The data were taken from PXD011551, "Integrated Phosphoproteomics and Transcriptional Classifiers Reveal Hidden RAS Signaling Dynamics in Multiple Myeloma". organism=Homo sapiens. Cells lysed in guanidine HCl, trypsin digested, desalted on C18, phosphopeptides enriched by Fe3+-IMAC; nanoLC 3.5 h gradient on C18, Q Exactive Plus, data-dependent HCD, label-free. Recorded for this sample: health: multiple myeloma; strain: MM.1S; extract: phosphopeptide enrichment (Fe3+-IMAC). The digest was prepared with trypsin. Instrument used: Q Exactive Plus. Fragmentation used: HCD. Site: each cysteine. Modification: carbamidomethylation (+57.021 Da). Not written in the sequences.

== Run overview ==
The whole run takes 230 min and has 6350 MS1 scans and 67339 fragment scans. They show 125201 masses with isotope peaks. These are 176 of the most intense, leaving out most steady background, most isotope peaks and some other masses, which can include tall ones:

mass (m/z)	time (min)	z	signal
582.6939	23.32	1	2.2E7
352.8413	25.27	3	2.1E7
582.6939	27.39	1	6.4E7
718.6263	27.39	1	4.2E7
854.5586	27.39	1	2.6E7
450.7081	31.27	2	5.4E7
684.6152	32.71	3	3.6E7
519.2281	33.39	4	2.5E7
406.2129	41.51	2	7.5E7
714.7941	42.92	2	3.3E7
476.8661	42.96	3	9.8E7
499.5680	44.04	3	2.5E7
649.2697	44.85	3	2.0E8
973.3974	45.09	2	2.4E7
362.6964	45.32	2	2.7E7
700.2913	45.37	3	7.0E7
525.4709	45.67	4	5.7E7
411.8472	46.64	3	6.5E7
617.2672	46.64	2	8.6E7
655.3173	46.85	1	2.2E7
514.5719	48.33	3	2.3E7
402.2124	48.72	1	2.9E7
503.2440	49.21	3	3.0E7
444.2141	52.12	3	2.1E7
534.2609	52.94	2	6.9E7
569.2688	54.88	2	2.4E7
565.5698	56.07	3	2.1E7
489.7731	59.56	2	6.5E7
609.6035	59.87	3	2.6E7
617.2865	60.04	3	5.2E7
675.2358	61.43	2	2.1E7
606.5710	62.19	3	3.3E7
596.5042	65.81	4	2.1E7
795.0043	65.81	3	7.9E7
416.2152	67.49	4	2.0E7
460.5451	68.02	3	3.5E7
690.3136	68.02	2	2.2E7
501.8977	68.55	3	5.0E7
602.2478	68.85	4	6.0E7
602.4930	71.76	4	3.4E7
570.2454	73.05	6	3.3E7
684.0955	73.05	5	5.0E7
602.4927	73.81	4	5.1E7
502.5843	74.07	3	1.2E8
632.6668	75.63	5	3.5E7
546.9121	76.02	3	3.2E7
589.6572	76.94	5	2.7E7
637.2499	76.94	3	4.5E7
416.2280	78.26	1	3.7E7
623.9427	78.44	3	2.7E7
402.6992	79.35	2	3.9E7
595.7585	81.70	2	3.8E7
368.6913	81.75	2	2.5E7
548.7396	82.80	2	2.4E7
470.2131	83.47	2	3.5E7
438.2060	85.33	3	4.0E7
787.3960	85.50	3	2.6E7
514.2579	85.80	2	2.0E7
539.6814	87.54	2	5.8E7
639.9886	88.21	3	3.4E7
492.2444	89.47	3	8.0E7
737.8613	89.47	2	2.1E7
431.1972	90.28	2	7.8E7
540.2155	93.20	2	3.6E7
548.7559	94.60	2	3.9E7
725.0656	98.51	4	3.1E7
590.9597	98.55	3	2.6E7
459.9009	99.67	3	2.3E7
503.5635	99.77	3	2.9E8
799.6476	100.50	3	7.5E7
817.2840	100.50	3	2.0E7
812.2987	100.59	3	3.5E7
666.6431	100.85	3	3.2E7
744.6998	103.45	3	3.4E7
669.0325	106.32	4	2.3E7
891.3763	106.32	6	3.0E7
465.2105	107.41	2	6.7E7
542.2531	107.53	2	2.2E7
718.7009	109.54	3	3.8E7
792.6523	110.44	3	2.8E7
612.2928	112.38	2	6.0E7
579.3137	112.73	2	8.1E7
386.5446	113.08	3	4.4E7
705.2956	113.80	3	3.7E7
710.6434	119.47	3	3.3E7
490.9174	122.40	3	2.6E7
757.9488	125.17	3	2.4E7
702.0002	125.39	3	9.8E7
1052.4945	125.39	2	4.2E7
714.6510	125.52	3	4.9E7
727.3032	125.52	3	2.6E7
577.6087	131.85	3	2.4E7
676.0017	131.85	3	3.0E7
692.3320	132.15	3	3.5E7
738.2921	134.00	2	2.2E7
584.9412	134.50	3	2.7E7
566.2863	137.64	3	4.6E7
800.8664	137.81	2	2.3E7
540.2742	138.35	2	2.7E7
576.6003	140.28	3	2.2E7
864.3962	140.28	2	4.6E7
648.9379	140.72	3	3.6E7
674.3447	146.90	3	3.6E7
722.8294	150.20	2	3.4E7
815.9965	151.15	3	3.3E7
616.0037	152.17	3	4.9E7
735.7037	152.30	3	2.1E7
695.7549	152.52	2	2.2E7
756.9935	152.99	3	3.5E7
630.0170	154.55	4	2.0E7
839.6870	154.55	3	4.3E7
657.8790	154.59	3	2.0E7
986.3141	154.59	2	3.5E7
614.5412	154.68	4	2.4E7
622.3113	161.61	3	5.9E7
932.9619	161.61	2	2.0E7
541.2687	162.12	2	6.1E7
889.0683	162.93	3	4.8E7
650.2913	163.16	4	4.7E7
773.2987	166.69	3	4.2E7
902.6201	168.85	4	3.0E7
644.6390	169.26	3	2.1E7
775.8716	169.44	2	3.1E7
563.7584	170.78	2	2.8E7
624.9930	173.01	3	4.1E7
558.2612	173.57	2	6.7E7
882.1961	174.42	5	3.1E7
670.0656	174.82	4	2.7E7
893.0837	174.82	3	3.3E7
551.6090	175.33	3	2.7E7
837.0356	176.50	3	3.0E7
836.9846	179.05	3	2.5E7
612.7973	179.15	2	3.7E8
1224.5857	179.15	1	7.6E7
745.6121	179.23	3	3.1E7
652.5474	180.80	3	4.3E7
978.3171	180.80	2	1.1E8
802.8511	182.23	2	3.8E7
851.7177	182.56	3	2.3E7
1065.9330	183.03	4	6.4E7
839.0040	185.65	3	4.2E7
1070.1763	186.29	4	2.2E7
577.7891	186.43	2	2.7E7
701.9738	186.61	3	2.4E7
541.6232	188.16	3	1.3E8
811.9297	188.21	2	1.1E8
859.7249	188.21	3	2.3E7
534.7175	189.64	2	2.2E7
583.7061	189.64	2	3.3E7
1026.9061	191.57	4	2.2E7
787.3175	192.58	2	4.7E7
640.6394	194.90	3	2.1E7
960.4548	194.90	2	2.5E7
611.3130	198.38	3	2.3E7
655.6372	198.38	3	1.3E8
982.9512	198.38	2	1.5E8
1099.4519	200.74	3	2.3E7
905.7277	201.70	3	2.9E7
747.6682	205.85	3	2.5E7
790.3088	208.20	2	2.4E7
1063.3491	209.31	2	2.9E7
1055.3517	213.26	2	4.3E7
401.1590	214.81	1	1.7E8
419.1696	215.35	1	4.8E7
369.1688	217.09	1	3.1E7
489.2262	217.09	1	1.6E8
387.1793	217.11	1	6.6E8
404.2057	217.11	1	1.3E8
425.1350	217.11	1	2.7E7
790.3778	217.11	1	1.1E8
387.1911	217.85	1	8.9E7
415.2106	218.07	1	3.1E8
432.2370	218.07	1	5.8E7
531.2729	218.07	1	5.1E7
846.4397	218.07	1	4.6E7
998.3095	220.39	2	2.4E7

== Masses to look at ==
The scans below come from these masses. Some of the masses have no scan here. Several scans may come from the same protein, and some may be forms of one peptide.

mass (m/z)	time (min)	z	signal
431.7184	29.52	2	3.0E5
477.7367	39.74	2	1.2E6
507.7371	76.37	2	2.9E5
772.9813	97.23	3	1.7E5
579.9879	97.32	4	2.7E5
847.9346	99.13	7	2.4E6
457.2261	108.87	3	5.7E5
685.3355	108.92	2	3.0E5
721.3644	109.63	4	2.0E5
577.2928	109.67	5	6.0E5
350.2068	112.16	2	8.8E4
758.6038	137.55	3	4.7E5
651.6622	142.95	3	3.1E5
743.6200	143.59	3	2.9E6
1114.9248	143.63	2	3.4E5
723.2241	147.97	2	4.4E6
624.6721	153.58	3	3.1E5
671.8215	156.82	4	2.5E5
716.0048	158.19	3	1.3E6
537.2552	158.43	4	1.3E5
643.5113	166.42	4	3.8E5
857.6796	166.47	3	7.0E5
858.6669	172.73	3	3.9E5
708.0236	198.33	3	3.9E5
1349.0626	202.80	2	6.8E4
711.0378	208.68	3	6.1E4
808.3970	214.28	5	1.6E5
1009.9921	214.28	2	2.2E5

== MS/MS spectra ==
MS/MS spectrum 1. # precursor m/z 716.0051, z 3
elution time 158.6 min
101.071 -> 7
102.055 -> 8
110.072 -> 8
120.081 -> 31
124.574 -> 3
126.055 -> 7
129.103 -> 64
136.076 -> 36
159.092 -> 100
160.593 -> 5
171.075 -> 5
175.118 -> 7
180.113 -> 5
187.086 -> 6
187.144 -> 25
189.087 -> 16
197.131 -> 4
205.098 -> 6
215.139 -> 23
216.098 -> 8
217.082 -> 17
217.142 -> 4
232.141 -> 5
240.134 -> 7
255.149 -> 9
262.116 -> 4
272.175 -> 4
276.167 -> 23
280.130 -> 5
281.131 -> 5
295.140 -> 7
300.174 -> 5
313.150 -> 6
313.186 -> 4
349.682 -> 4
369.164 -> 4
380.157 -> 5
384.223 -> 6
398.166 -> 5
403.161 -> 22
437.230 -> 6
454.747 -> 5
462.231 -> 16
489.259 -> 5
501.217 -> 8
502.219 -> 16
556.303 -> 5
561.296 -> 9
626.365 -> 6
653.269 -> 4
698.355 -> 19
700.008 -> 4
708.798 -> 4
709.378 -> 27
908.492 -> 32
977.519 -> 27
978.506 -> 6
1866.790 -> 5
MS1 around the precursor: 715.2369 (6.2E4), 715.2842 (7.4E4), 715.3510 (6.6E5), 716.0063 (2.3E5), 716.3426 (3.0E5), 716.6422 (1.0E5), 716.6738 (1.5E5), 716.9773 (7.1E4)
Annotation:
175.118	y1 +R
276.167	y2 +T
462.231	y4 +GE
561.296	y5 +V
698.355	y6 +H
349.682	y6++
908.492	y8 +PL
454.747	y8++
217.082	b2 +SE
403.161	b3 +W
977.519	y9-H3PO4
489.259	y9-H3PO4++
709.378	y13-H3PO4++
189.087	a2
216.098	int. SQ
295.140	int. PSQ-H2O
313.150	int. PSQ
101.071	imm Q
102.055	imm E
110.072	imm H
159.092	imm W
Best candidate: SEWLDPSQKS(ph)PLHVGETR
Confidence in the match: 99%
Alternatives: none
Source protein: Transcription intermediary factor 1-alpha (TRIM24, O15164)

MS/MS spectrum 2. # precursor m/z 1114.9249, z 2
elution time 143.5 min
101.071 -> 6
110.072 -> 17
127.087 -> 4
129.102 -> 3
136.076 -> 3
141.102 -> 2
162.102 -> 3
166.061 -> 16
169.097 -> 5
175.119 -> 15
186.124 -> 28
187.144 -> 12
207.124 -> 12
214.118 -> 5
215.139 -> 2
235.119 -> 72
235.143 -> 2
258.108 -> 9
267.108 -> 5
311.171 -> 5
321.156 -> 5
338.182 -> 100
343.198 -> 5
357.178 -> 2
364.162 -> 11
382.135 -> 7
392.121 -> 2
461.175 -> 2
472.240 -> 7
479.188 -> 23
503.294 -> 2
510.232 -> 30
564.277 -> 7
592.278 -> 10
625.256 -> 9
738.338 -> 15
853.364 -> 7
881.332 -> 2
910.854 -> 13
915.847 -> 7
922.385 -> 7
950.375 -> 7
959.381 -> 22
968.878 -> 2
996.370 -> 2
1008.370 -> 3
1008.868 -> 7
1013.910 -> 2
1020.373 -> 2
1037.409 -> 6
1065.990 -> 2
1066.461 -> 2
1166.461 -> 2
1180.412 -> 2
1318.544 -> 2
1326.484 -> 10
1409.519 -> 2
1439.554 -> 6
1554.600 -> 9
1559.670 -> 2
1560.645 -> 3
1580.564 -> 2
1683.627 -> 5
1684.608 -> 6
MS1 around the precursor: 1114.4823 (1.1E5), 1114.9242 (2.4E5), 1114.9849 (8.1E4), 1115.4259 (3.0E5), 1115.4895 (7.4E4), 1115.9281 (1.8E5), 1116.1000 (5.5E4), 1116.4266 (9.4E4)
Annotation:
175.119	y1 +R
338.182	y2 +Y
510.232	y4 +GD
625.256	y5 +D
738.338	y6 +I
853.364	y7 +D
1020.373	y8 +S(ph)
1008.370	y16++
214.118	b2 +NV
311.171	b3 +P
321.156	y2-NH3
922.385	y8-H3PO4
1037.409	y9-H3PO4
1166.461	y10-H3PO4
1326.484	y11-H3PO4
1439.554	y12-H3PO4
1554.600	y13-H3PO4
1683.627	y14-H3PO4
910.854	y15-H3PO4++
959.381	y16-H3PO4++
186.124	a2
207.124	int. PH-CO
235.119	int. PH
267.108	int. HE
364.162	int. PHE
382.135	int. HED
479.188	int. PHED
110.072	imm H
136.076	imm Y
Best candidate: NVPHEDICEDS(ph)DIDGDYR
Confidence in the match: 99%
Alternatives: none
Source protein: Importin subunit alpha-3 (KPNA4, O00629)

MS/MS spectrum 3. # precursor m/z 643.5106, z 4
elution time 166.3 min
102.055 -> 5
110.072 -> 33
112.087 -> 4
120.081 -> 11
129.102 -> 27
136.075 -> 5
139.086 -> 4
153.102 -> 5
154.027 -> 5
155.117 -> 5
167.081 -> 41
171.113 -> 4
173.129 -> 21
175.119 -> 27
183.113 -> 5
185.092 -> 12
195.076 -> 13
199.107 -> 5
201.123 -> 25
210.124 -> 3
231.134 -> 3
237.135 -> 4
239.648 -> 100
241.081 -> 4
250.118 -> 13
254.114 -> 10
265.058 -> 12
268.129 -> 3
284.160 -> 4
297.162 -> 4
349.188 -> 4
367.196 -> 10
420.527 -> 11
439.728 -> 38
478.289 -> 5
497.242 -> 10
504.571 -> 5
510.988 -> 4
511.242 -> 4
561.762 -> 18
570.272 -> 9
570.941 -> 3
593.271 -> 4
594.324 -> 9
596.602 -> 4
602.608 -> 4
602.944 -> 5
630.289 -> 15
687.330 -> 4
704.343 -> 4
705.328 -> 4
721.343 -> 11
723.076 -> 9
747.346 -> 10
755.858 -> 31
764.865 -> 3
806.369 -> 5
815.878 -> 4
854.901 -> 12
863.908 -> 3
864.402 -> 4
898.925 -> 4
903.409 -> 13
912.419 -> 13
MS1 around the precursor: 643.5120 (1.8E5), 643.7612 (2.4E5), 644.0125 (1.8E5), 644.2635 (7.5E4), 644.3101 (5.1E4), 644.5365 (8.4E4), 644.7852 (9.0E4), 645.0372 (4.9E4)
Annotation:
175.119	y1 +R
478.289	y3 +FR
239.648	y3++
297.162	y4++ +D
439.728	y7++ +GVE
497.242	y8++ +D
561.762	y9++ +E
630.289	y10++ +H
420.527	y10+++
201.123	b2 +LS
231.134	y3-NH3++
704.343	y5-H2O
705.328	y5-NH3
721.343	y12-H3PO4++
764.865	y13-H3PO4++
863.908	y15-H3PO4++
183.113	b2-H2O
284.160	b3-H2O
173.129	a2
171.113	int. PT-CO
199.107	int. PT
265.058	int. PS(ph)
102.055	imm E
110.072	imm H
112.087	imm R-NH3
120.081	imm F
864.402	y15-H3PO4++ isotope
Best candidate: LSTT(ph)PS(ph)PTSS(ph)LHEDGVEDFRR
Confidence in the match: 50%
Alternatives: LST(ph)TPS(ph)PTSS(ph)LHEDGVEDFRR 10%; LST(ph)T(ph)PSPTSS(ph)LHEDGVEDFRR 5%; LSTT(ph)PS(ph)PTS(ph)SLHEDGVEDFRR 5%
The fragments leave the site open.
Source protein: TOX high mobility group box family member 4 (TOX4, O94842), if the peptide is right

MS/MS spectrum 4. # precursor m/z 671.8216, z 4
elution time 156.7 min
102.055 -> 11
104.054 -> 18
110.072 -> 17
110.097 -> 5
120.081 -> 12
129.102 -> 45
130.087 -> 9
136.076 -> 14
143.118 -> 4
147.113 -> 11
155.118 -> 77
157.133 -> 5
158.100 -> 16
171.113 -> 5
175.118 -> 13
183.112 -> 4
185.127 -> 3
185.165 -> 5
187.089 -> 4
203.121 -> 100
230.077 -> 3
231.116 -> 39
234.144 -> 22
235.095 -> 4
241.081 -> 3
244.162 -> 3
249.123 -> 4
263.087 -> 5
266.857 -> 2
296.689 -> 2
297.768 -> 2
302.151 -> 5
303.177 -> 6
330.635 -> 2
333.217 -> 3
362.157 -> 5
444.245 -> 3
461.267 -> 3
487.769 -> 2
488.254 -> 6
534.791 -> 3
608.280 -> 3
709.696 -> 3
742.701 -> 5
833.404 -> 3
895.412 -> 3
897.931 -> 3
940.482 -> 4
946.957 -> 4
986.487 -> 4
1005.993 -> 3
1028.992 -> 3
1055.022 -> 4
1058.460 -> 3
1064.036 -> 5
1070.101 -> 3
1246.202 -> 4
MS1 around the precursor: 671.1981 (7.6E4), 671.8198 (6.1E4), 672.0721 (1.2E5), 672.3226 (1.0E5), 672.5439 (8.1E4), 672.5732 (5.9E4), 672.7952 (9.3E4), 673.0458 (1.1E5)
Annotation:
147.113	y1 +K
234.144	y2 +S
333.217	y3 +V
461.267	y4 +Q
940.482	y8
534.791	y9++ +K
231.116	b2 +VM
362.157	b3 +M
129.102	y1-H2O
130.087	y1-NH3
444.245	y4-NH3
203.121	a2
143.118	int. VA-CO
157.133	int. AL-CO
171.113	int. VA
185.127	int. AL
230.077	int. DN
235.095	int. MM-CO
263.087	int. MM
302.151	int. MVA
102.055	imm E
104.054	imm M
110.072	imm H
136.076	imm Y
Best candidate: VMMVALGRS(ph)PSDEYKDNLHQVSK
Confidence in the match: 65%
Alternatives: VMMVALGRSPS(ph)DEYKDNLHQVSK 15%
The fragments leave the site open.
Source protein: mRNA turnover protein 4 homolog (MRTO4, Q9UKD2)

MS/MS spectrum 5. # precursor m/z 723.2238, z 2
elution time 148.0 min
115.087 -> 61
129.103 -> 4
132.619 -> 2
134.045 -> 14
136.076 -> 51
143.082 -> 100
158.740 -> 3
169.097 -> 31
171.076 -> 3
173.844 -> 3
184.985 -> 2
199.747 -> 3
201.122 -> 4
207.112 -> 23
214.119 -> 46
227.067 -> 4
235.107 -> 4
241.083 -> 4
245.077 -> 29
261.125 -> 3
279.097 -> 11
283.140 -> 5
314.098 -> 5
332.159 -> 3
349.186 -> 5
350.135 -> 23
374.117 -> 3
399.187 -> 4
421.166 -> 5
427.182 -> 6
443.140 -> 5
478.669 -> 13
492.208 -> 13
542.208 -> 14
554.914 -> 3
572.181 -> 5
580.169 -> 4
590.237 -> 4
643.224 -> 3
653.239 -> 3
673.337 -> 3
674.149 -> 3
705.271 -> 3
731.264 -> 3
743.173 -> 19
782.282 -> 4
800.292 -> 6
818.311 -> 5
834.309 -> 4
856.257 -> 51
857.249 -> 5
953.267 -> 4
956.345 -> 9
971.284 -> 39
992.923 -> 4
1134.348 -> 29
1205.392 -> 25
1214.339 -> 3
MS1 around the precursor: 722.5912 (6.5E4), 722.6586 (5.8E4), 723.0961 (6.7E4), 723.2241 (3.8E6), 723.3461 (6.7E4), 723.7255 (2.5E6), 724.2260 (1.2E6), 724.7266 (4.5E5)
Annotation: nothing assigned
Best candidate: unidentified

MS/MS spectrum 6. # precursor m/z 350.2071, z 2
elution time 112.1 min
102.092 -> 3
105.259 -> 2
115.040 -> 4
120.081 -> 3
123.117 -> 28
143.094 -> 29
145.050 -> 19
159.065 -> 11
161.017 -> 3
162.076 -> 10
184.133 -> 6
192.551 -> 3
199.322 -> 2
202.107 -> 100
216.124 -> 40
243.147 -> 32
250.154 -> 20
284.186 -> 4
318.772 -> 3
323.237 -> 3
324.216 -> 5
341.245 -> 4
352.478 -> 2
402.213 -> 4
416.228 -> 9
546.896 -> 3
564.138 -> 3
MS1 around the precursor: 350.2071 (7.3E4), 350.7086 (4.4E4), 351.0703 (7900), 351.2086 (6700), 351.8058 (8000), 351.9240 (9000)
Annotation: nothing assigned
Best candidate: unknown

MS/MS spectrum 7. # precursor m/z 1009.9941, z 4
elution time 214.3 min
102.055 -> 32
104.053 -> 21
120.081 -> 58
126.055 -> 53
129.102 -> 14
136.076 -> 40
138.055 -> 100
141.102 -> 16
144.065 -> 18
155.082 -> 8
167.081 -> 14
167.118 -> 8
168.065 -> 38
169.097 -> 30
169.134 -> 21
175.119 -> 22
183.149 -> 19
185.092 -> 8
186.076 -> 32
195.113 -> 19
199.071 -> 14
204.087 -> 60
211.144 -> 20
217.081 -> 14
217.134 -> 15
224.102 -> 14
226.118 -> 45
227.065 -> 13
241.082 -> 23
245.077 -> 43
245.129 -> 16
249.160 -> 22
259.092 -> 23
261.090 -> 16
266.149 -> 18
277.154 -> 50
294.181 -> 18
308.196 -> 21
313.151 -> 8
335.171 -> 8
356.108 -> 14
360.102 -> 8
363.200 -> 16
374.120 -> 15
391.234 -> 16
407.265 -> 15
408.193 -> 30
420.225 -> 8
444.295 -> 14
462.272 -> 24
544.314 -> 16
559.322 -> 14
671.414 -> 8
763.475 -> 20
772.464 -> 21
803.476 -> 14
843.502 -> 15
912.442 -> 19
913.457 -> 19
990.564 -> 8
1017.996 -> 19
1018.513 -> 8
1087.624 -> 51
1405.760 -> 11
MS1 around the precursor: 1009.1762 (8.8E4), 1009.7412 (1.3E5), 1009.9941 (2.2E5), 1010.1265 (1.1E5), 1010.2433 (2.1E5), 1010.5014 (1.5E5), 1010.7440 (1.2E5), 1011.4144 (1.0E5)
Annotation:
175.119	y1 +R
444.295	y4 +GVI
671.414	y6 +QV
772.464	y7 +T
843.502	y8 +A
990.564	y9 +F
1087.624	y10 +P
544.314	y10++
1405.760	y14
913.457	y18++
277.154	b2 +YL
408.193	b3 +M
249.160	a2
226.118	int. APG
266.149	int. PAP
294.181	int. PPV
391.234	int. PPPV
462.272	int. PPVPA
559.322	int. PPPVPA
102.055	imm E
104.053	imm M
120.081	imm F
136.076	imm Y
Best candidate: YLMLPAPMLGSAET(ph)PPPVPAPGS(ph)PVSGSSPFATQVGVIR at M+1
Confidence in the match: 25%
Alternatives: YLMLPAPMLGSAET(ph)PPPVPAPGSPVSGSS(ph)PFATQVGVIR at M+1 15%; YLMLPAPMLGS(ph)AETPPPVPAPGS(ph)PVSGSSPFATQVGVIR at M+1 15%; YLMLPAPMLGS(ph)AET(ph)PPPVPAPGSPVSGSSPFATQVGVIR at M+1 10%
The fragments leave the site open.
Source protein: Transcription intermediary factor 1-alpha (TRIM24, O15164), if the peptide is right

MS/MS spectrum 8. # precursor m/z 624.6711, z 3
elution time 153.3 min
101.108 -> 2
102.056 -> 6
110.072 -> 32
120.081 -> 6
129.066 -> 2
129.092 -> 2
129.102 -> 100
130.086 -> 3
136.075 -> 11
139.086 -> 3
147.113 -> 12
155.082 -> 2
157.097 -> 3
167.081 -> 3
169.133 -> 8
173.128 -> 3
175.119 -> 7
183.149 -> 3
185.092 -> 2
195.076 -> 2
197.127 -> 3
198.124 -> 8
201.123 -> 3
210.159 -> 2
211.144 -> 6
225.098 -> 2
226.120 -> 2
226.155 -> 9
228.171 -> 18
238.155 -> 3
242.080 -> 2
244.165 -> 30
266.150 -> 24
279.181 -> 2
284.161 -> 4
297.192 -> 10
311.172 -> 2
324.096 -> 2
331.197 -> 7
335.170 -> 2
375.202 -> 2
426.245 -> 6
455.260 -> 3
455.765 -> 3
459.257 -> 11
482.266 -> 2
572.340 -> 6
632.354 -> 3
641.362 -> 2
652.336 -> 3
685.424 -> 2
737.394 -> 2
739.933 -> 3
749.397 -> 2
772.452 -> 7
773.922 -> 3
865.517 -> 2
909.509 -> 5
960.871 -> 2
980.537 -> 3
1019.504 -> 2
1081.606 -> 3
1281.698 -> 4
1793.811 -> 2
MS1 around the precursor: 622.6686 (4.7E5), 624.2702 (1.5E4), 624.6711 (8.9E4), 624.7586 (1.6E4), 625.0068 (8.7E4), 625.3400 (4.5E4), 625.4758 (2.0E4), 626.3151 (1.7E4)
Annotation:
147.113	y1 +K
244.165	y2 +P
331.197	y3 +S
459.257	y5 +GA
572.340	y6 +I
685.424	y7 +L
772.452	y8 +S
909.509	y9 +H
455.260	y9++
1081.606	y11 +TA
641.362	y13++ +SL
228.171	b2 +VK
129.102	y1-H2O
130.086	y1-NH3
226.155	y2-H2O
157.097	y3-H2O++
482.266	y10-NH3++
632.354	y13-H2O++
210.159	b2-H2O
211.144	b2-NH3
297.192	b3-H3PO4
865.517	b9-H3PO4
129.066	int. GA
167.081	int. SP-H2O
169.133	int. PV-CO
173.128	int. SL-CO
185.092	int. SP
197.127	int. PV
201.123	int. SL
225.098	int. HS
266.150	int. PVS-H2O
284.161	int. PVS
101.108	imm K
110.072	imm H
455.765	y9++ isotope
Best candidate: VKS(ph)PVSLTAHSLIGASPK
Confidence in the match: 95%
Alternatives: none
Source protein: Retinoblastoma-like protein 1 (RBL1, P28749)

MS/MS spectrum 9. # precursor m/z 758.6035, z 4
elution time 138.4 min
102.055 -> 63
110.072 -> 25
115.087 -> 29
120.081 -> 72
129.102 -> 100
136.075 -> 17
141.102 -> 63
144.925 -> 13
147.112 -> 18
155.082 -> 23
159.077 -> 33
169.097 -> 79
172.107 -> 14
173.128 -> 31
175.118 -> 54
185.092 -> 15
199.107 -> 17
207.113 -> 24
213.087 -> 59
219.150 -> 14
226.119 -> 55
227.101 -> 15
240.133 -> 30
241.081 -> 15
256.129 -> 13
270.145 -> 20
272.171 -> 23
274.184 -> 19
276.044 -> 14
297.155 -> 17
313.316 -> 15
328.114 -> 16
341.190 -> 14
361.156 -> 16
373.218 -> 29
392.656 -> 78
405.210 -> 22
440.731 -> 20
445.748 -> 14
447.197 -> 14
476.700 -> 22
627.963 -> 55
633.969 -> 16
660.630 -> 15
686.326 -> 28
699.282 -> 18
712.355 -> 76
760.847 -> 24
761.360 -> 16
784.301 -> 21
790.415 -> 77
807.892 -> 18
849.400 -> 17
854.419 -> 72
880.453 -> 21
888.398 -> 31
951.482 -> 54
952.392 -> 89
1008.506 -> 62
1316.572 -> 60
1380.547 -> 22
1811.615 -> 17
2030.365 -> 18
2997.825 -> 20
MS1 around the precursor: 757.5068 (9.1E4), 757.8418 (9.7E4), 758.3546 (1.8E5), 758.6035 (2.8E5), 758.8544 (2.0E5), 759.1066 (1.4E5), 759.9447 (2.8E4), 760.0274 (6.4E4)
Annotation:
175.118	y1 +R
373.218	y3 +PT
784.301	y6 +PM(ox)S(ph)
392.656	y6++
952.392	y8 +PA
476.700	y8++
712.355	b6
405.210	b7++ +P
880.453	b8 +A
440.731	b8++
951.482	b9 +A
1008.506	b10 +G
686.326	y6-H3PO4
854.419	y8-H3PO4
888.398	y8-CH4SO
173.128	a2
226.119	int. AGP
240.133	int. PAA
256.129	int. SAP
297.155	int. PQA
102.055	imm E
Best candidate: ISREPEPAAGPQAEESATVSAPAPM(ox)S(ph)PTR at M+1
Confidence in the match: 90%
Alternatives: none
Source protein: Sodium channel modifier 1 (SCNM1, Q9BWG6)

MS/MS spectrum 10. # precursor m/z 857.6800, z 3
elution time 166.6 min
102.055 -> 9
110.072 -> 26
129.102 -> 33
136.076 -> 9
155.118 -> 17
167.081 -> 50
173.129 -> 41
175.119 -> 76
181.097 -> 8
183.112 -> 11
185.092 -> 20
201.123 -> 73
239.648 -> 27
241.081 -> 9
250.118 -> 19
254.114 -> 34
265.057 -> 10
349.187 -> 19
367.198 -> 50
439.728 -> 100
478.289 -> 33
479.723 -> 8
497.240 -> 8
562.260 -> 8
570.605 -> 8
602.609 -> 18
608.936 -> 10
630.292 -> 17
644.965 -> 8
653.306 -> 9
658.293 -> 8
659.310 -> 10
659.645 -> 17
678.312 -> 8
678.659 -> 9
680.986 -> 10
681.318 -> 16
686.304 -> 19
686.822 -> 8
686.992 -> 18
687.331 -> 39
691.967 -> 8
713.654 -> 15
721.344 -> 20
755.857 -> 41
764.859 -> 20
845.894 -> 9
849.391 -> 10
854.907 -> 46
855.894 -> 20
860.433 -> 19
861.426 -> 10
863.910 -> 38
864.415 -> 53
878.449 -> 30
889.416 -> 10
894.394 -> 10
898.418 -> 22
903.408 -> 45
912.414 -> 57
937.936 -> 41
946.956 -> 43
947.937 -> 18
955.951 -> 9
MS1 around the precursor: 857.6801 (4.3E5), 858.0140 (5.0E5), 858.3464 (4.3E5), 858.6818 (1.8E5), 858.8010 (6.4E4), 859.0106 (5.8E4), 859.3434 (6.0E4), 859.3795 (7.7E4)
Annotation:
175.119	y1 +R
478.289	y3 +FR
239.648	y3++
878.449	y7
439.728	y7++
497.240	y8++ +D
630.292	y10++ +HE
201.123	b2 +LS
860.433	y7-H2O
861.426	y7-NH3
721.344	y12-H3PO4++
764.859	y13-H3PO4++
863.910	y15-H3PO4++
183.112	b2-H2O
173.129	a2
102.055	imm E
110.072	imm H
864.415	y15-H3PO4++ isotope
Best candidate: LSTT(ph)PS(ph)PTSS(ph)LHEDGVEDFRR
Confidence in the match: 50%
Alternatives: LST(ph)T(ph)PSPTSS(ph)LHEDGVEDFRR 20%; LST(ph)TPS(ph)PTSS(ph)LHEDGVEDFRR 10%
The fragments leave the site open.
Source protein: TOX high mobility group box family member 4 (TOX4, O94842), if the peptide is right

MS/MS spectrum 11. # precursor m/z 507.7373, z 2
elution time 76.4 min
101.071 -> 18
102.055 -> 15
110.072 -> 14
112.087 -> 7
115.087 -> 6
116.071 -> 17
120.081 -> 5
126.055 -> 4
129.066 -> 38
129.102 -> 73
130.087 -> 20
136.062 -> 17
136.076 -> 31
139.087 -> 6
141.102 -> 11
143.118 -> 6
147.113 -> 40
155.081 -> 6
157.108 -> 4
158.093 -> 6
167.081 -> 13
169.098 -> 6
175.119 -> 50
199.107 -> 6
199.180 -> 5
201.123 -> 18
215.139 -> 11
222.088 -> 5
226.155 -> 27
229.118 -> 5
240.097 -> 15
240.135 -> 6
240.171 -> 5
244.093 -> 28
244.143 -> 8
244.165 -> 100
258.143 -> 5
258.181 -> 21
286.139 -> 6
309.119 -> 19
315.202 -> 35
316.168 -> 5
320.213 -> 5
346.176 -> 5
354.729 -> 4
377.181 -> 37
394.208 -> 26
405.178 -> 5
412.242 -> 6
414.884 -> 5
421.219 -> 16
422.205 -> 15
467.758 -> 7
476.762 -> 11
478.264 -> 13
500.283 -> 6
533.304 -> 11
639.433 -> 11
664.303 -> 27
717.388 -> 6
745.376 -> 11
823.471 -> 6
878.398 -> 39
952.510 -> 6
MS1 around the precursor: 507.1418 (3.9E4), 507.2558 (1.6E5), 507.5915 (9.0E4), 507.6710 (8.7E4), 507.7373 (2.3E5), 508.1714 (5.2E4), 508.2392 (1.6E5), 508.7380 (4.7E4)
Annotation:
147.113	y1 +K
244.165	y2 +P
315.202	y3 +A
478.264	y4 +Y
129.102	y1-H2O
130.087	y1-NH3
226.155	y2-H2O
240.097	b2-NH3
101.071	a1
136.076	imm Y
Best candidate: QQS(ph)LYAPK
Confidence in the match: 99%
Alternatives: none
Source protein: Mediator of RNA polymerase II transcription subunit 26 (MED26, O95402)

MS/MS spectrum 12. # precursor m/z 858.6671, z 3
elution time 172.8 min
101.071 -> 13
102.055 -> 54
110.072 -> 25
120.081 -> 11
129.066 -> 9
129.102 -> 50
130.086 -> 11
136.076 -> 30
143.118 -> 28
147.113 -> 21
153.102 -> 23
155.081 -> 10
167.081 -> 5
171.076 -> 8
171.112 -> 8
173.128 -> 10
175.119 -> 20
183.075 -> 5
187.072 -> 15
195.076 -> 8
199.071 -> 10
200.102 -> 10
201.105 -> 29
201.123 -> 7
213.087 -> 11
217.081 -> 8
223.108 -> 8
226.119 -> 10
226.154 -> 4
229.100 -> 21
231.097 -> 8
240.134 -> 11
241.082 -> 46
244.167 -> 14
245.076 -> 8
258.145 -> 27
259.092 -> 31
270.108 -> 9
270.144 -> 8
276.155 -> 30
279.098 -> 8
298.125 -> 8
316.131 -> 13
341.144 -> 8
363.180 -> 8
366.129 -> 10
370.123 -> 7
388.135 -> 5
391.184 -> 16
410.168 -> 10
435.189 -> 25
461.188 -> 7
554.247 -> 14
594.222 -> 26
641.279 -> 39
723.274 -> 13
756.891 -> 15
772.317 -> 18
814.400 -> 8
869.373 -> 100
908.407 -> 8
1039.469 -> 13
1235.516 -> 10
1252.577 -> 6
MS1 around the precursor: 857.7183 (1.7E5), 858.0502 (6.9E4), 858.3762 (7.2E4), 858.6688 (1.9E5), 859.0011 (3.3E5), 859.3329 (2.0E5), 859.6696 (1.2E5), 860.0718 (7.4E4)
Annotation:
147.113	y1 +K
276.155	y2 +E
391.184	y3 +D
554.247	y4 +Y
641.279	y5 +S
772.317	y6 +M
869.373	y7 +P
435.189	y7++
1039.469	y9 +GL
200.102	b2 +QA
129.102	y1-H2O
130.086	y1-NH3
258.145	y2-H2O
183.075	b2-NH3
270.108	b3-NH3
341.144	b4-NH3
101.071	a1
298.125	int. PMS-H2O
316.131	int. PMS
366.129	int. YDS
370.123	int. EEE-H2O
388.135	int. EEE
594.222	int. PMSYD
102.055	imm E
136.076	imm Y
Best candidate: QASAS(ph)YDSEEEEEGLPMSYDEK
Confidence in the match: 45%
Alternatives: QASASYDS(ph)EEEEEGLPMSYDEK 35%; QASASY(ph)DSEEEEEGLPMSYDEK 10%
The fragments leave the site open.
Source protein: Bromodomain-containing protein 3 (BRD3, Q15059)

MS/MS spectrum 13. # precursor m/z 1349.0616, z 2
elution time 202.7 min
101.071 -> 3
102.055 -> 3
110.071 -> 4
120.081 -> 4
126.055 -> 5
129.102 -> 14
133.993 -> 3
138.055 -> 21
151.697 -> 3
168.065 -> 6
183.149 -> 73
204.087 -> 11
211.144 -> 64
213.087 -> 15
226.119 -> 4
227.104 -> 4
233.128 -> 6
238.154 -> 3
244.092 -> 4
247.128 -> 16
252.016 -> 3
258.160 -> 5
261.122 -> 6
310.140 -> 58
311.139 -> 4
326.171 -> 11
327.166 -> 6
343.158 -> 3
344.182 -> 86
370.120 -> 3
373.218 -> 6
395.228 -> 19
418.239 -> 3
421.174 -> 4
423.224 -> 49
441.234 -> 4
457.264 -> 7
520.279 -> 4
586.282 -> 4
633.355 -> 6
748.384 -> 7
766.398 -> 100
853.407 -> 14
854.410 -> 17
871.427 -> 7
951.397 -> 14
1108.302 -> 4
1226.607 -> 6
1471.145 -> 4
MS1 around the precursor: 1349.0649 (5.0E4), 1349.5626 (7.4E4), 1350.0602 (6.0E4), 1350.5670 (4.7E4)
Annotation:
247.128	y2 +LD
344.182	y3 +P
457.264	y4 +L
766.398	y7 +PPD
871.427	b7
326.171	y3-H2O
748.384	y7-H2O
854.410	b7-NH3
258.160	a2
310.140	int. PPD
343.158	int. ENV
423.224	int. PPDL
520.279	int. PPDLP
633.355	int. PPDLPL
102.055	imm E
120.081	imm F
Best candidate: WVKDENVEFDS(ph)DEEEPPDLPLD
Confidence in the match: 60%
Alternatives: none
Source protein: Sodium channel modifier 1 (SCNM1, Q9BWG6), if the peptide is right

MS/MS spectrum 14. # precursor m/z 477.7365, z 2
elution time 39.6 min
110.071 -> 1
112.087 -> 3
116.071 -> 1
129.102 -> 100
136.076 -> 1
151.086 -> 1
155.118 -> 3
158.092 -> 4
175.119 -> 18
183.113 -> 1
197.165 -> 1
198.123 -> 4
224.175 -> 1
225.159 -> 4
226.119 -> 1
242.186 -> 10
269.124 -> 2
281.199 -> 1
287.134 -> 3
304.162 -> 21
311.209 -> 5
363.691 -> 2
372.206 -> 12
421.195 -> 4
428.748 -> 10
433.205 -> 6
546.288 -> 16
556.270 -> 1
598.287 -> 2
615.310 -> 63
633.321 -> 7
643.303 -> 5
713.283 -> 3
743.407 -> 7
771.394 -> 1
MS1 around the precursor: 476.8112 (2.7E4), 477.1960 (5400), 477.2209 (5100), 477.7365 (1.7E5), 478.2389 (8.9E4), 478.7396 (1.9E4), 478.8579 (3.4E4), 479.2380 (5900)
Annotation:
175.119	y1 +R
304.162	y2 +E
433.205	y3 +E
546.288	y4 +I
713.283	y5 +S(ph)
421.195	y6++ +K
242.186	b2 +LK
158.092	y1-NH3
287.134	y2-NH3
615.310	y5-H3PO4
743.407	y6-H3PO4
372.206	y6-H3PO4++
224.175	b2-H2O
225.159	b2-NH3
311.209	b3-H3PO4
428.748	precursor-H3PO4++
112.087	imm R-NH3
Best candidate: LKS(ph)IEER
Confidence in the match: 95%
Alternatives: none
Source protein: Transcription intermediary factor 1-alpha (TRIM24, O15164) (or a close relative)

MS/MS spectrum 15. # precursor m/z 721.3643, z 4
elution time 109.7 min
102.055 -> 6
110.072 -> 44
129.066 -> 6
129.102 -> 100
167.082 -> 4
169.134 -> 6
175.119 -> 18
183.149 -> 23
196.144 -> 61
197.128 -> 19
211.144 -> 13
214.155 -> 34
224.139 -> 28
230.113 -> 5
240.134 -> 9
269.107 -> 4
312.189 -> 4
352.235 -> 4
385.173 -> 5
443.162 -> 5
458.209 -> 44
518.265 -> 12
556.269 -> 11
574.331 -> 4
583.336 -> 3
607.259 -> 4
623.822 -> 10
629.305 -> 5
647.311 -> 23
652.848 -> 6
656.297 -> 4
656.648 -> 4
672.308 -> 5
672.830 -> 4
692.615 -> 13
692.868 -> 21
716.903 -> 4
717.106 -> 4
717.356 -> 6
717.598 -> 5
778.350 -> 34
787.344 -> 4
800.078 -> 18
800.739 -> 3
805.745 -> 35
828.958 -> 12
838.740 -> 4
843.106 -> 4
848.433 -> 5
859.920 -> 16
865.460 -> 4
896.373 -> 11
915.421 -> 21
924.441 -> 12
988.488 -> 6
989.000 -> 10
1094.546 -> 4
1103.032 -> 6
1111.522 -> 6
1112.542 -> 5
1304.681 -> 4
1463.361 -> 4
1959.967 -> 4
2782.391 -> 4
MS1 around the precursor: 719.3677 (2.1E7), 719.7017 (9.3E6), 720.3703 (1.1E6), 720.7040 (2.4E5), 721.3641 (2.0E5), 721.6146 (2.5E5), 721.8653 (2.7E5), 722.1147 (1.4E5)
Annotation:
175.119	y1 +R
518.265	y4 +QQS
647.311	y5 +E
778.350	y6 +M
458.209	y7++ +H
1111.522	y9 +PV
556.269	y9++
629.305	y5-H2O
859.920	y15-H3PO4++
924.441	y16-H3PO4++
988.488	y17-H3PO4++
1103.032	y19-H3PO4++
224.139	b2-H2O
352.235	b3-H2O
214.155	a2
717.106	precursor-NH3++++
312.189	int. PLT
102.055	imm E
110.072	imm H
717.356	precursor-NH3++++ isotope
Best candidate: QIKPLTQKEPVRADS(ph)PVHMEQQSR
Confidence in the match: 90%
Alternatives: none
Source protein: Mediator of RNA polymerase II transcription subunit 26 (MED26, O95402)

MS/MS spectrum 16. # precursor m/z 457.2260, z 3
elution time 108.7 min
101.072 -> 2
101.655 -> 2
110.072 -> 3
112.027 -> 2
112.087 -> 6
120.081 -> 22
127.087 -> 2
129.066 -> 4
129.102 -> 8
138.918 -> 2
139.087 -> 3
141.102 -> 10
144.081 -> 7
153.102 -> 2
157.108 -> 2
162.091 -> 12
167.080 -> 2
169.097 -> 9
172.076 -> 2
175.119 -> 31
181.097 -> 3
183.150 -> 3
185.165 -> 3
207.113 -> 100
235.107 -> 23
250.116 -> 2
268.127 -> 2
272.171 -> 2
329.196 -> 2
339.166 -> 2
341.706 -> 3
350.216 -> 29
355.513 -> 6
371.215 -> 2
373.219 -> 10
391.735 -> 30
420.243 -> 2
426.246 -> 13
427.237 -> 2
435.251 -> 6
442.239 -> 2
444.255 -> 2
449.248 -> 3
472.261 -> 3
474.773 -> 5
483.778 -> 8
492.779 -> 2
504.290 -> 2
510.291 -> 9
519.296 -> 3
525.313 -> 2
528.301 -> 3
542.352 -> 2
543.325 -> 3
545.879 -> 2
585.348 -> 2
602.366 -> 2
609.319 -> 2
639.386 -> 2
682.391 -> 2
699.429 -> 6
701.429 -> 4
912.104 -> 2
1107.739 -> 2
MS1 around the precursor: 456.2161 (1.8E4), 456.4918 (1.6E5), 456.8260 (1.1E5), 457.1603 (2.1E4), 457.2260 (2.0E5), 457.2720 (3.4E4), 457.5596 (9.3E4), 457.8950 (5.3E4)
Annotation:
175.119	y1 +R
602.366	y5
699.429	y6 +P
350.216	y6++
355.513	y9+++ +PST(ph)
235.107	b2 +SF
157.108	y1-H2O
371.215	y3-NH3
472.261	y4-NH3
585.348	y5-NH3
682.391	y6-NH3
341.706	y6-NH3++
391.735	y7-H3PO4++
435.251	y8-H3PO4++
483.778	y9-H3PO4++
519.296	y10-H3PO4++
207.113	a2
141.102	int. AP-CO
169.097	int. AP
525.313	int. PLTGR
112.087	imm R-NH3
120.081	imm F
Best candidate: SFAPST(ph)PLTGRR
Confidence in the match: 90%
Alternatives: SFAPS(ph)TPLTGRR 5%
The fragments leave the site open.
Source protein: Retinoblastoma-like protein 1 (RBL1, P28749)

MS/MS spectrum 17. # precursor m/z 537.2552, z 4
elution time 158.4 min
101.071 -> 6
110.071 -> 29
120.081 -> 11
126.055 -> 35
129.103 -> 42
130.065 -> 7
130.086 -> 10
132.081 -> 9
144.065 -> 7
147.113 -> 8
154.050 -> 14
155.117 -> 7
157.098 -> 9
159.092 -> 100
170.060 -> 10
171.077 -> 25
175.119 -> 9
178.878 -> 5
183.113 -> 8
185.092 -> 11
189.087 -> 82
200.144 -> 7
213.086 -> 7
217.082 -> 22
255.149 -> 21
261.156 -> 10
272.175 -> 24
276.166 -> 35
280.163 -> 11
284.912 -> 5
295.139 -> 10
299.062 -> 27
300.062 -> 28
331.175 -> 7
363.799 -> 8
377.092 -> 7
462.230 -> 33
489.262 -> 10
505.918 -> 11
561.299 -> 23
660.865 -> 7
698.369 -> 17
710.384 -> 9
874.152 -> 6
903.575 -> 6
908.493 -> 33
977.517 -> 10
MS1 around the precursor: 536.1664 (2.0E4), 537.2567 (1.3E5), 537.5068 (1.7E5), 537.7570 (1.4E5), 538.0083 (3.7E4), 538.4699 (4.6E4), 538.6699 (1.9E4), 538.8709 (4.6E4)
The same neutral mass as scan 1, in a different charge state and at about the same time. Shared peaks include scan 1's b2, y1, y2, y4, y5 and y8.
Annotation:
175.119	y1 +R
276.166	y2 +T
462.230	y4 +GE
561.299	y5 +V
908.493	y8 +PLH
505.918	y13+++
217.082	b2 +SE
977.517	y9-H3PO4
489.262	y9-H3PO4++
189.087	a2
129.103	int. VG-CO
157.098	int. VG
185.092	int. PS
213.086	int. DP
101.071	imm Q
110.071	imm H
159.092	imm W
Best candidate: SEWLDPSQKS(ph)PLHVGETR
Confidence in the match: 98%
Alternatives: none
Source protein: Transcription intermediary factor 1-alpha (TRIM24, O15164)

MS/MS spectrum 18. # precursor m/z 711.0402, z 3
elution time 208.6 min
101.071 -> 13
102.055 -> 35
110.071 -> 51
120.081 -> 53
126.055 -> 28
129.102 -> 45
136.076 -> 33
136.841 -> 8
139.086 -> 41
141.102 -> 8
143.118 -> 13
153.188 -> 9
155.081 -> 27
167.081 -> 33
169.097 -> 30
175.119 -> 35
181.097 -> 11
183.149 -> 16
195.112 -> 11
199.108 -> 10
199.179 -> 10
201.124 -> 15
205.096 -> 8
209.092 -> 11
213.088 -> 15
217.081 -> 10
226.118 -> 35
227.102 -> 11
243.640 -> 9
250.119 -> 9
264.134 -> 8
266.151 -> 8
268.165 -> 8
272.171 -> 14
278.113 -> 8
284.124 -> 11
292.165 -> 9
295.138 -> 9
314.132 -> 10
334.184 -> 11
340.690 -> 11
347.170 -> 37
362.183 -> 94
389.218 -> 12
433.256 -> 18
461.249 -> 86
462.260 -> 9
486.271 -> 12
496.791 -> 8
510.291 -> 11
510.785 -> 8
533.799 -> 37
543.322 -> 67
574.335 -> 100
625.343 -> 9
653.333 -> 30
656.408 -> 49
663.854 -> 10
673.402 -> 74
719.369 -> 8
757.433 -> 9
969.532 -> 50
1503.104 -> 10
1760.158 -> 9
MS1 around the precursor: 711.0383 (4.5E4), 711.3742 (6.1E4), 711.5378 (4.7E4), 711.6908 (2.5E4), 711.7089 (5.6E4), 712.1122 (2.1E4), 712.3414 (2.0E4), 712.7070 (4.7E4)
Annotation:
175.119	y1 +R
543.322	y5
656.408	y6 +L
969.532	y9 +PTD
533.799	y10++ +P
362.183	b3 +(pyro)-QLH
461.249	b4 +V
574.335	b5 +L
673.402	b6 +V
334.184	a3
433.256	a4
155.081	int. PG
181.097	int. PT-H2O
195.112	int. PP
199.108	int. PT
217.081	int. TD
226.118	int. PQ
268.165	int. LPG
314.132	int. PTD
101.071	imm Q
110.071	imm H
Best candidate: (pyro)-QLHVLVPQS(ph)PPTDLPGLTR
Confidence in the match: 99%
Alternatives: none
Source protein: Mediator of RNA polymerase II transcription subunit 26 (MED26, O95402)

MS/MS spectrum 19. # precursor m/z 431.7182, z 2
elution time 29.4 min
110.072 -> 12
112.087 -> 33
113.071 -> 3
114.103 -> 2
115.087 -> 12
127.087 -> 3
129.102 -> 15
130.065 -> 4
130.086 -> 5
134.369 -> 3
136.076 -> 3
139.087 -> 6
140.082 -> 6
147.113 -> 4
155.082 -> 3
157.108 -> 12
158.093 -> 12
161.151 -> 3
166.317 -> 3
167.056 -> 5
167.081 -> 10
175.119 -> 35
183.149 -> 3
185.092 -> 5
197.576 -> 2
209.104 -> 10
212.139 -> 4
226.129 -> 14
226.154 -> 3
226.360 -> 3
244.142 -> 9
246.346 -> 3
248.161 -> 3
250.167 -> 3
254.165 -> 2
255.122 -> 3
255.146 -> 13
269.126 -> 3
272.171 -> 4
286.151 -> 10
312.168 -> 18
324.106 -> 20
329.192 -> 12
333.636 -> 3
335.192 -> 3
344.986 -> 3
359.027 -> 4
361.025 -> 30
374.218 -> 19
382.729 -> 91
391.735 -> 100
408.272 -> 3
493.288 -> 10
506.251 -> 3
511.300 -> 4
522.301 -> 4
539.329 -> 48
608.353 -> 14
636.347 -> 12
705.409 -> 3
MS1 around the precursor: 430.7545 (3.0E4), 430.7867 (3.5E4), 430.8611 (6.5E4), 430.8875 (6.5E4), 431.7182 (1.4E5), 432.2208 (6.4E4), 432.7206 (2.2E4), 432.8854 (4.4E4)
Annotation:
175.119	y1 +R
272.171	y2 +P
539.329	y5 +PGI
324.106	b2 +S(ph)R
157.108	y1-H2O
158.093	y1-NH3
255.146	y2-NH3
522.301	y5-NH3
226.129	b2-H3PO4
493.288	b5-H3PO4
382.729	precursor-H3PO4++
112.087	imm R-NH3
Best candidate: S(ph)RPGIPR
Confidence in the match: 85%
Alternatives: none
Source protein: Unconventional myosin-XVIIIb (MYO18B, Q8IUG5)

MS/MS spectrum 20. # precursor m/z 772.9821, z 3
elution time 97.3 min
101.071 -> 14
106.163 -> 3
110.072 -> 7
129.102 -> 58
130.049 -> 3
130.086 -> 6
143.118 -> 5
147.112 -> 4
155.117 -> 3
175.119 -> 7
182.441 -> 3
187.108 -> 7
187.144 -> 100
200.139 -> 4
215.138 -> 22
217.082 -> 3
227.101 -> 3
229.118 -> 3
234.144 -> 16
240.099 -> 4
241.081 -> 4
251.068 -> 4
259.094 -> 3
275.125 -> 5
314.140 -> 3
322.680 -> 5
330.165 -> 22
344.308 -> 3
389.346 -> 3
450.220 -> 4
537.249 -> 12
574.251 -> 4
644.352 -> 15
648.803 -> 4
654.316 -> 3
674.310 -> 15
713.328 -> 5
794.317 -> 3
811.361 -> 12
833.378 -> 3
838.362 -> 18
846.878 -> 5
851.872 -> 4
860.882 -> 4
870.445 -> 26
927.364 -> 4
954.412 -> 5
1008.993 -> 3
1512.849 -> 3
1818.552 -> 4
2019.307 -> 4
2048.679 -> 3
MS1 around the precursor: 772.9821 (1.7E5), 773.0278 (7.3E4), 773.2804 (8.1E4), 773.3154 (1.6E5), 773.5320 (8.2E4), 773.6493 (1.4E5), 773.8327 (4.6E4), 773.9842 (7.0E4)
Annotation:
147.112	y1 +K
234.144	y2 +S
450.220	y4 +SE
537.249	y5 +S
674.310	y6 +H
811.361	y7 +H
648.803	y11++
713.328	y12++ +E
215.138	b2 +TL
330.165	b3 +D
129.102	y1-H2O
130.086	y1-NH3
187.144	a2
217.082	int. SE
229.118	int. LD
241.081	int. EE-H2O
259.094	int. EE
275.125	int. HH
110.072	imm H
Best candidate: TLDVS(ph)T(ph)DEEDKIHHSSESK
Confidence in the match: 98%
Alternatives: none
Source protein: Intron Large complex component GCFC2 (GCFC2, P16383)

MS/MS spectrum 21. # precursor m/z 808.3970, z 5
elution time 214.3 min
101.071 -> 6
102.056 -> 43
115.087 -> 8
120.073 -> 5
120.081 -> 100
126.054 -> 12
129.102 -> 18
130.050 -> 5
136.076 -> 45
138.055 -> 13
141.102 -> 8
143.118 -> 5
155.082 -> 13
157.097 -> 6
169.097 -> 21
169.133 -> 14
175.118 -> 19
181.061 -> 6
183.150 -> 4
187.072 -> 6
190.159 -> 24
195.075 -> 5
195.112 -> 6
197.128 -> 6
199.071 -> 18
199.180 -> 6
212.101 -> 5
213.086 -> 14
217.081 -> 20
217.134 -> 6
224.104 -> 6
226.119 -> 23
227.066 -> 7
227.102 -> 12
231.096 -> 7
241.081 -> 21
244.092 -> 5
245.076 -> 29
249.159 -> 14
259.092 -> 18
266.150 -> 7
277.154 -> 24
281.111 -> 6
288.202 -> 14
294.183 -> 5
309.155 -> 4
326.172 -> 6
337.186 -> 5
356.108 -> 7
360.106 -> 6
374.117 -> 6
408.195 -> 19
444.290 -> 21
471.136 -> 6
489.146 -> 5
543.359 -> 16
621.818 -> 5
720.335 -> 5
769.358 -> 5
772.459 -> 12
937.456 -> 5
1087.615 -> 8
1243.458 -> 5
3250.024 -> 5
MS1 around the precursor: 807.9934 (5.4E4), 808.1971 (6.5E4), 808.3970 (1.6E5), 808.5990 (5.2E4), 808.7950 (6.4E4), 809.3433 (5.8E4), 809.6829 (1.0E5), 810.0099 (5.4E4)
Annotation:
175.118	y1 +R
288.202	y2 +I
444.290	y4 +GV
543.359	y5 +V
772.459	y7 +TQ
1087.615	y10 +PFA
277.154	b2 +YL
408.195	b3 +M
249.159	a2
226.119	int. APG
266.150	int. PAP
101.071	imm Q
102.056	imm E
120.081	imm F
136.076	imm Y
Best candidate: YLMLPAPMLGSAET(ph)PPPVPAPGSPVSGSS(ph)PFATQVGVIR at M+2
Confidence in the match: 15%
Alternatives: YLMLPAPMLGSAETPPPVPAPGS(ph)PVSGSS(ph)PFATQVGVIR at M+2 10%; YLMLPAPMLGS(ph)AETPPPVPAPGSPVSGSS(ph)PFATQVGVIR at M+2 5%
The fragments leave the site open.
Source protein: Transcription intermediary factor 1-alpha (TRIM24, O15164), if the peptide is right

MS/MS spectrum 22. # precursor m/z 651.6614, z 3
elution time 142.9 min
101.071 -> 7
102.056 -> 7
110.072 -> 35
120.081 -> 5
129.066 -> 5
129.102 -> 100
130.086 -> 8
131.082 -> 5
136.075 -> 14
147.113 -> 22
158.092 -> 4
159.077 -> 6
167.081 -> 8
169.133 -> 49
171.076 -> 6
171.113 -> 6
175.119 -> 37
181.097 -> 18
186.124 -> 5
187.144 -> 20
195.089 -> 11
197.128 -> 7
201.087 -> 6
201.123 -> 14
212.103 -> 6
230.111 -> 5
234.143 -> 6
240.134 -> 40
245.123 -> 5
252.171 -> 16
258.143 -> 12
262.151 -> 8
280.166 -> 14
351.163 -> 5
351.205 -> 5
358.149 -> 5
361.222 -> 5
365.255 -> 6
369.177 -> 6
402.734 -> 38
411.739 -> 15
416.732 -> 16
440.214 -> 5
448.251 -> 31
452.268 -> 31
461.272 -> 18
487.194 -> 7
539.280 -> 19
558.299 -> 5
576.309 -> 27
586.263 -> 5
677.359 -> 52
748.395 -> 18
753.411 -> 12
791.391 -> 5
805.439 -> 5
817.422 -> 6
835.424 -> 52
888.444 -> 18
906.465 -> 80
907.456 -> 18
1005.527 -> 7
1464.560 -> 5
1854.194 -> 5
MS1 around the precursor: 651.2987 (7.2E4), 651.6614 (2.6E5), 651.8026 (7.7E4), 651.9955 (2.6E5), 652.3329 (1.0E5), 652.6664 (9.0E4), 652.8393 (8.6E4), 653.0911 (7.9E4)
Annotation:
175.119	y1 +R
262.151	y2 +S
361.222	y3 +V
448.251	y4 +S
576.309	y5 +Q
677.359	y6 +T
748.395	y7 +A
835.424	y8 +S
906.465	y9 +A
1005.527	y10 +V
258.143	b2 +EK
158.092	y1-NH3
245.123	y2-NH3
558.299	y5-H2O
817.422	y8-H2O
240.134	b2-H2O
369.177	b3-H2O
440.214	b4-H2O
539.280	b5-H2O
753.411	b7-H3PO4
102.056	a1
131.082	int. AS-CO
159.077	int. AS
169.133	int. PV-CO
171.113	int. AV
197.128	int. PV
201.087	int. EA
212.103	int. TQ-H2O
230.111	int. TQ
101.071	imm Q
Best candidate: EKEAVIT(ph)PVASATQSVSR
Confidence in the match: 99%
Alternatives: none
Source protein: Retinoblastoma-like protein 1 (RBL1, P28749)

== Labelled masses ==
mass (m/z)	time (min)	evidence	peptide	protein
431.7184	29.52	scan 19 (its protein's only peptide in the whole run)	S(ph)RPGIPR	MYO18B (rests on one peptide)
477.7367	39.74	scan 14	LKS(ph)IEER	TRIM24 (or a close relative)
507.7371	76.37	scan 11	QQS(ph)LYAPK	MED26
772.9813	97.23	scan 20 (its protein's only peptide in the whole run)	TLDVS(ph)T(ph)DEEDKIHHSSESK	GCFC2 (rests on one peptide)
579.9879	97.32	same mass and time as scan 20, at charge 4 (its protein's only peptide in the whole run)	TLDVS(ph)T(ph)DEEDKIHHSSESK	GCFC2 (rests on one peptide)
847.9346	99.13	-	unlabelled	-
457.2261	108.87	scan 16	SFAPST(ph)PLTGRR (site uncertain)	RBL1
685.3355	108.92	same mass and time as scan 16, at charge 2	SFAPST(ph)PLTGRR (site uncertain)	RBL1
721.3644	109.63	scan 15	QIKPLTQKEPVRADS(ph)PVHMEQQSR	MED26
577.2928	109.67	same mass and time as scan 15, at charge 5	QIKPLTQKEPVRADS(ph)PVHMEQQSR	MED26
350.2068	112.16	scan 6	unlabelled	-
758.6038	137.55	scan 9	ISREPEPAAGPQAEESATVSAPAPM(ox)S(ph)PTR at M+1	SCNM1
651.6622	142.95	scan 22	EKEAVIT(ph)PVASATQSVSR	RBL1
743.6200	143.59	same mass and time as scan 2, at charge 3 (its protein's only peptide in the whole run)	NVPHEDICEDS(ph)DIDGDYR	KPNA4 (rests on one peptide)
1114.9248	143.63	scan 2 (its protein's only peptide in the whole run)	NVPHEDICEDS(ph)DIDGDYR	KPNA4 (rests on one peptide)
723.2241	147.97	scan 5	unlabelled	-
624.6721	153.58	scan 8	VKS(ph)PVSLTAHSLIGASPK	RBL1
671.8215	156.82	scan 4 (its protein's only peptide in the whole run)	VMMVALGRS(ph)PSDEYKDNLHQVSK (site uncertain)	MRTO4 (rests on one peptide)
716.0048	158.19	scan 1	SEWLDPSQKS(ph)PLHVGETR	TRIM24
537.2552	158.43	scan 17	SEWLDPSQKS(ph)PLHVGETR	TRIM24
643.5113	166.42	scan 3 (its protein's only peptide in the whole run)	LSTT(ph)PS(ph)PTSS(ph)LHEDGVEDFRR (uncertain)	TOX4, if the peptide is right (rests on one peptide)
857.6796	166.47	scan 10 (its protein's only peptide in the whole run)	LSTT(ph)PS(ph)PTSS(ph)LHEDGVEDFRR (only a guess)	TOX4, if the peptide is right (rests on one peptide)
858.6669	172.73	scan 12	QASAS(ph)YDSEEEEEGLPMSYDEK (site uncertain)	BRD3
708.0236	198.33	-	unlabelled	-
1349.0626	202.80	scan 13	WVKDENVEFDS(ph)DEEEPPDLPLD (uncertain)	SCNM1, if the peptide is right
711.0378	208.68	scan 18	(pyro)-QLHVLVPQS(ph)PPTDLPGLTR	MED26
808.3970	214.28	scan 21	YLMLPAPMLGSAET(ph)PPPVPAPGSPVSGSS(ph)PFATQVGVIR at M+2 (only a guess)	TRIM24, if the peptide is right
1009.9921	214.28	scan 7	YLMLPAPMLGSAET(ph)PPPVPAPGS(ph)PVSGSSPFATQVGVIR at M+1 (only a guess)	TRIM24, if the peptide is right

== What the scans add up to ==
- Scans 1, 14 and 17: 2 peptides of Transcription intermediary factor 1-alpha (TRIM24, O15164). These scans cover residues 802-819 and 1040-1046 of its 1050 residues. 1 of the peptides could also come from a close relative. Scans 7 and 21 may belong here too.
- Scans 8, 16 and 22: 3 peptides of Retinoblastoma-like protein 1 (RBL1, P28749). These scans cover residues 364-375, 379-396 and 747-764 of its 1068 residues.
- Scans 11, 15 and 18: 3 peptides of Mediator of RNA polymerase II transcription subunit 26 (MED26, O95402). These scans cover residues 287-294, 433-456 and 527-545 of its 600 residues.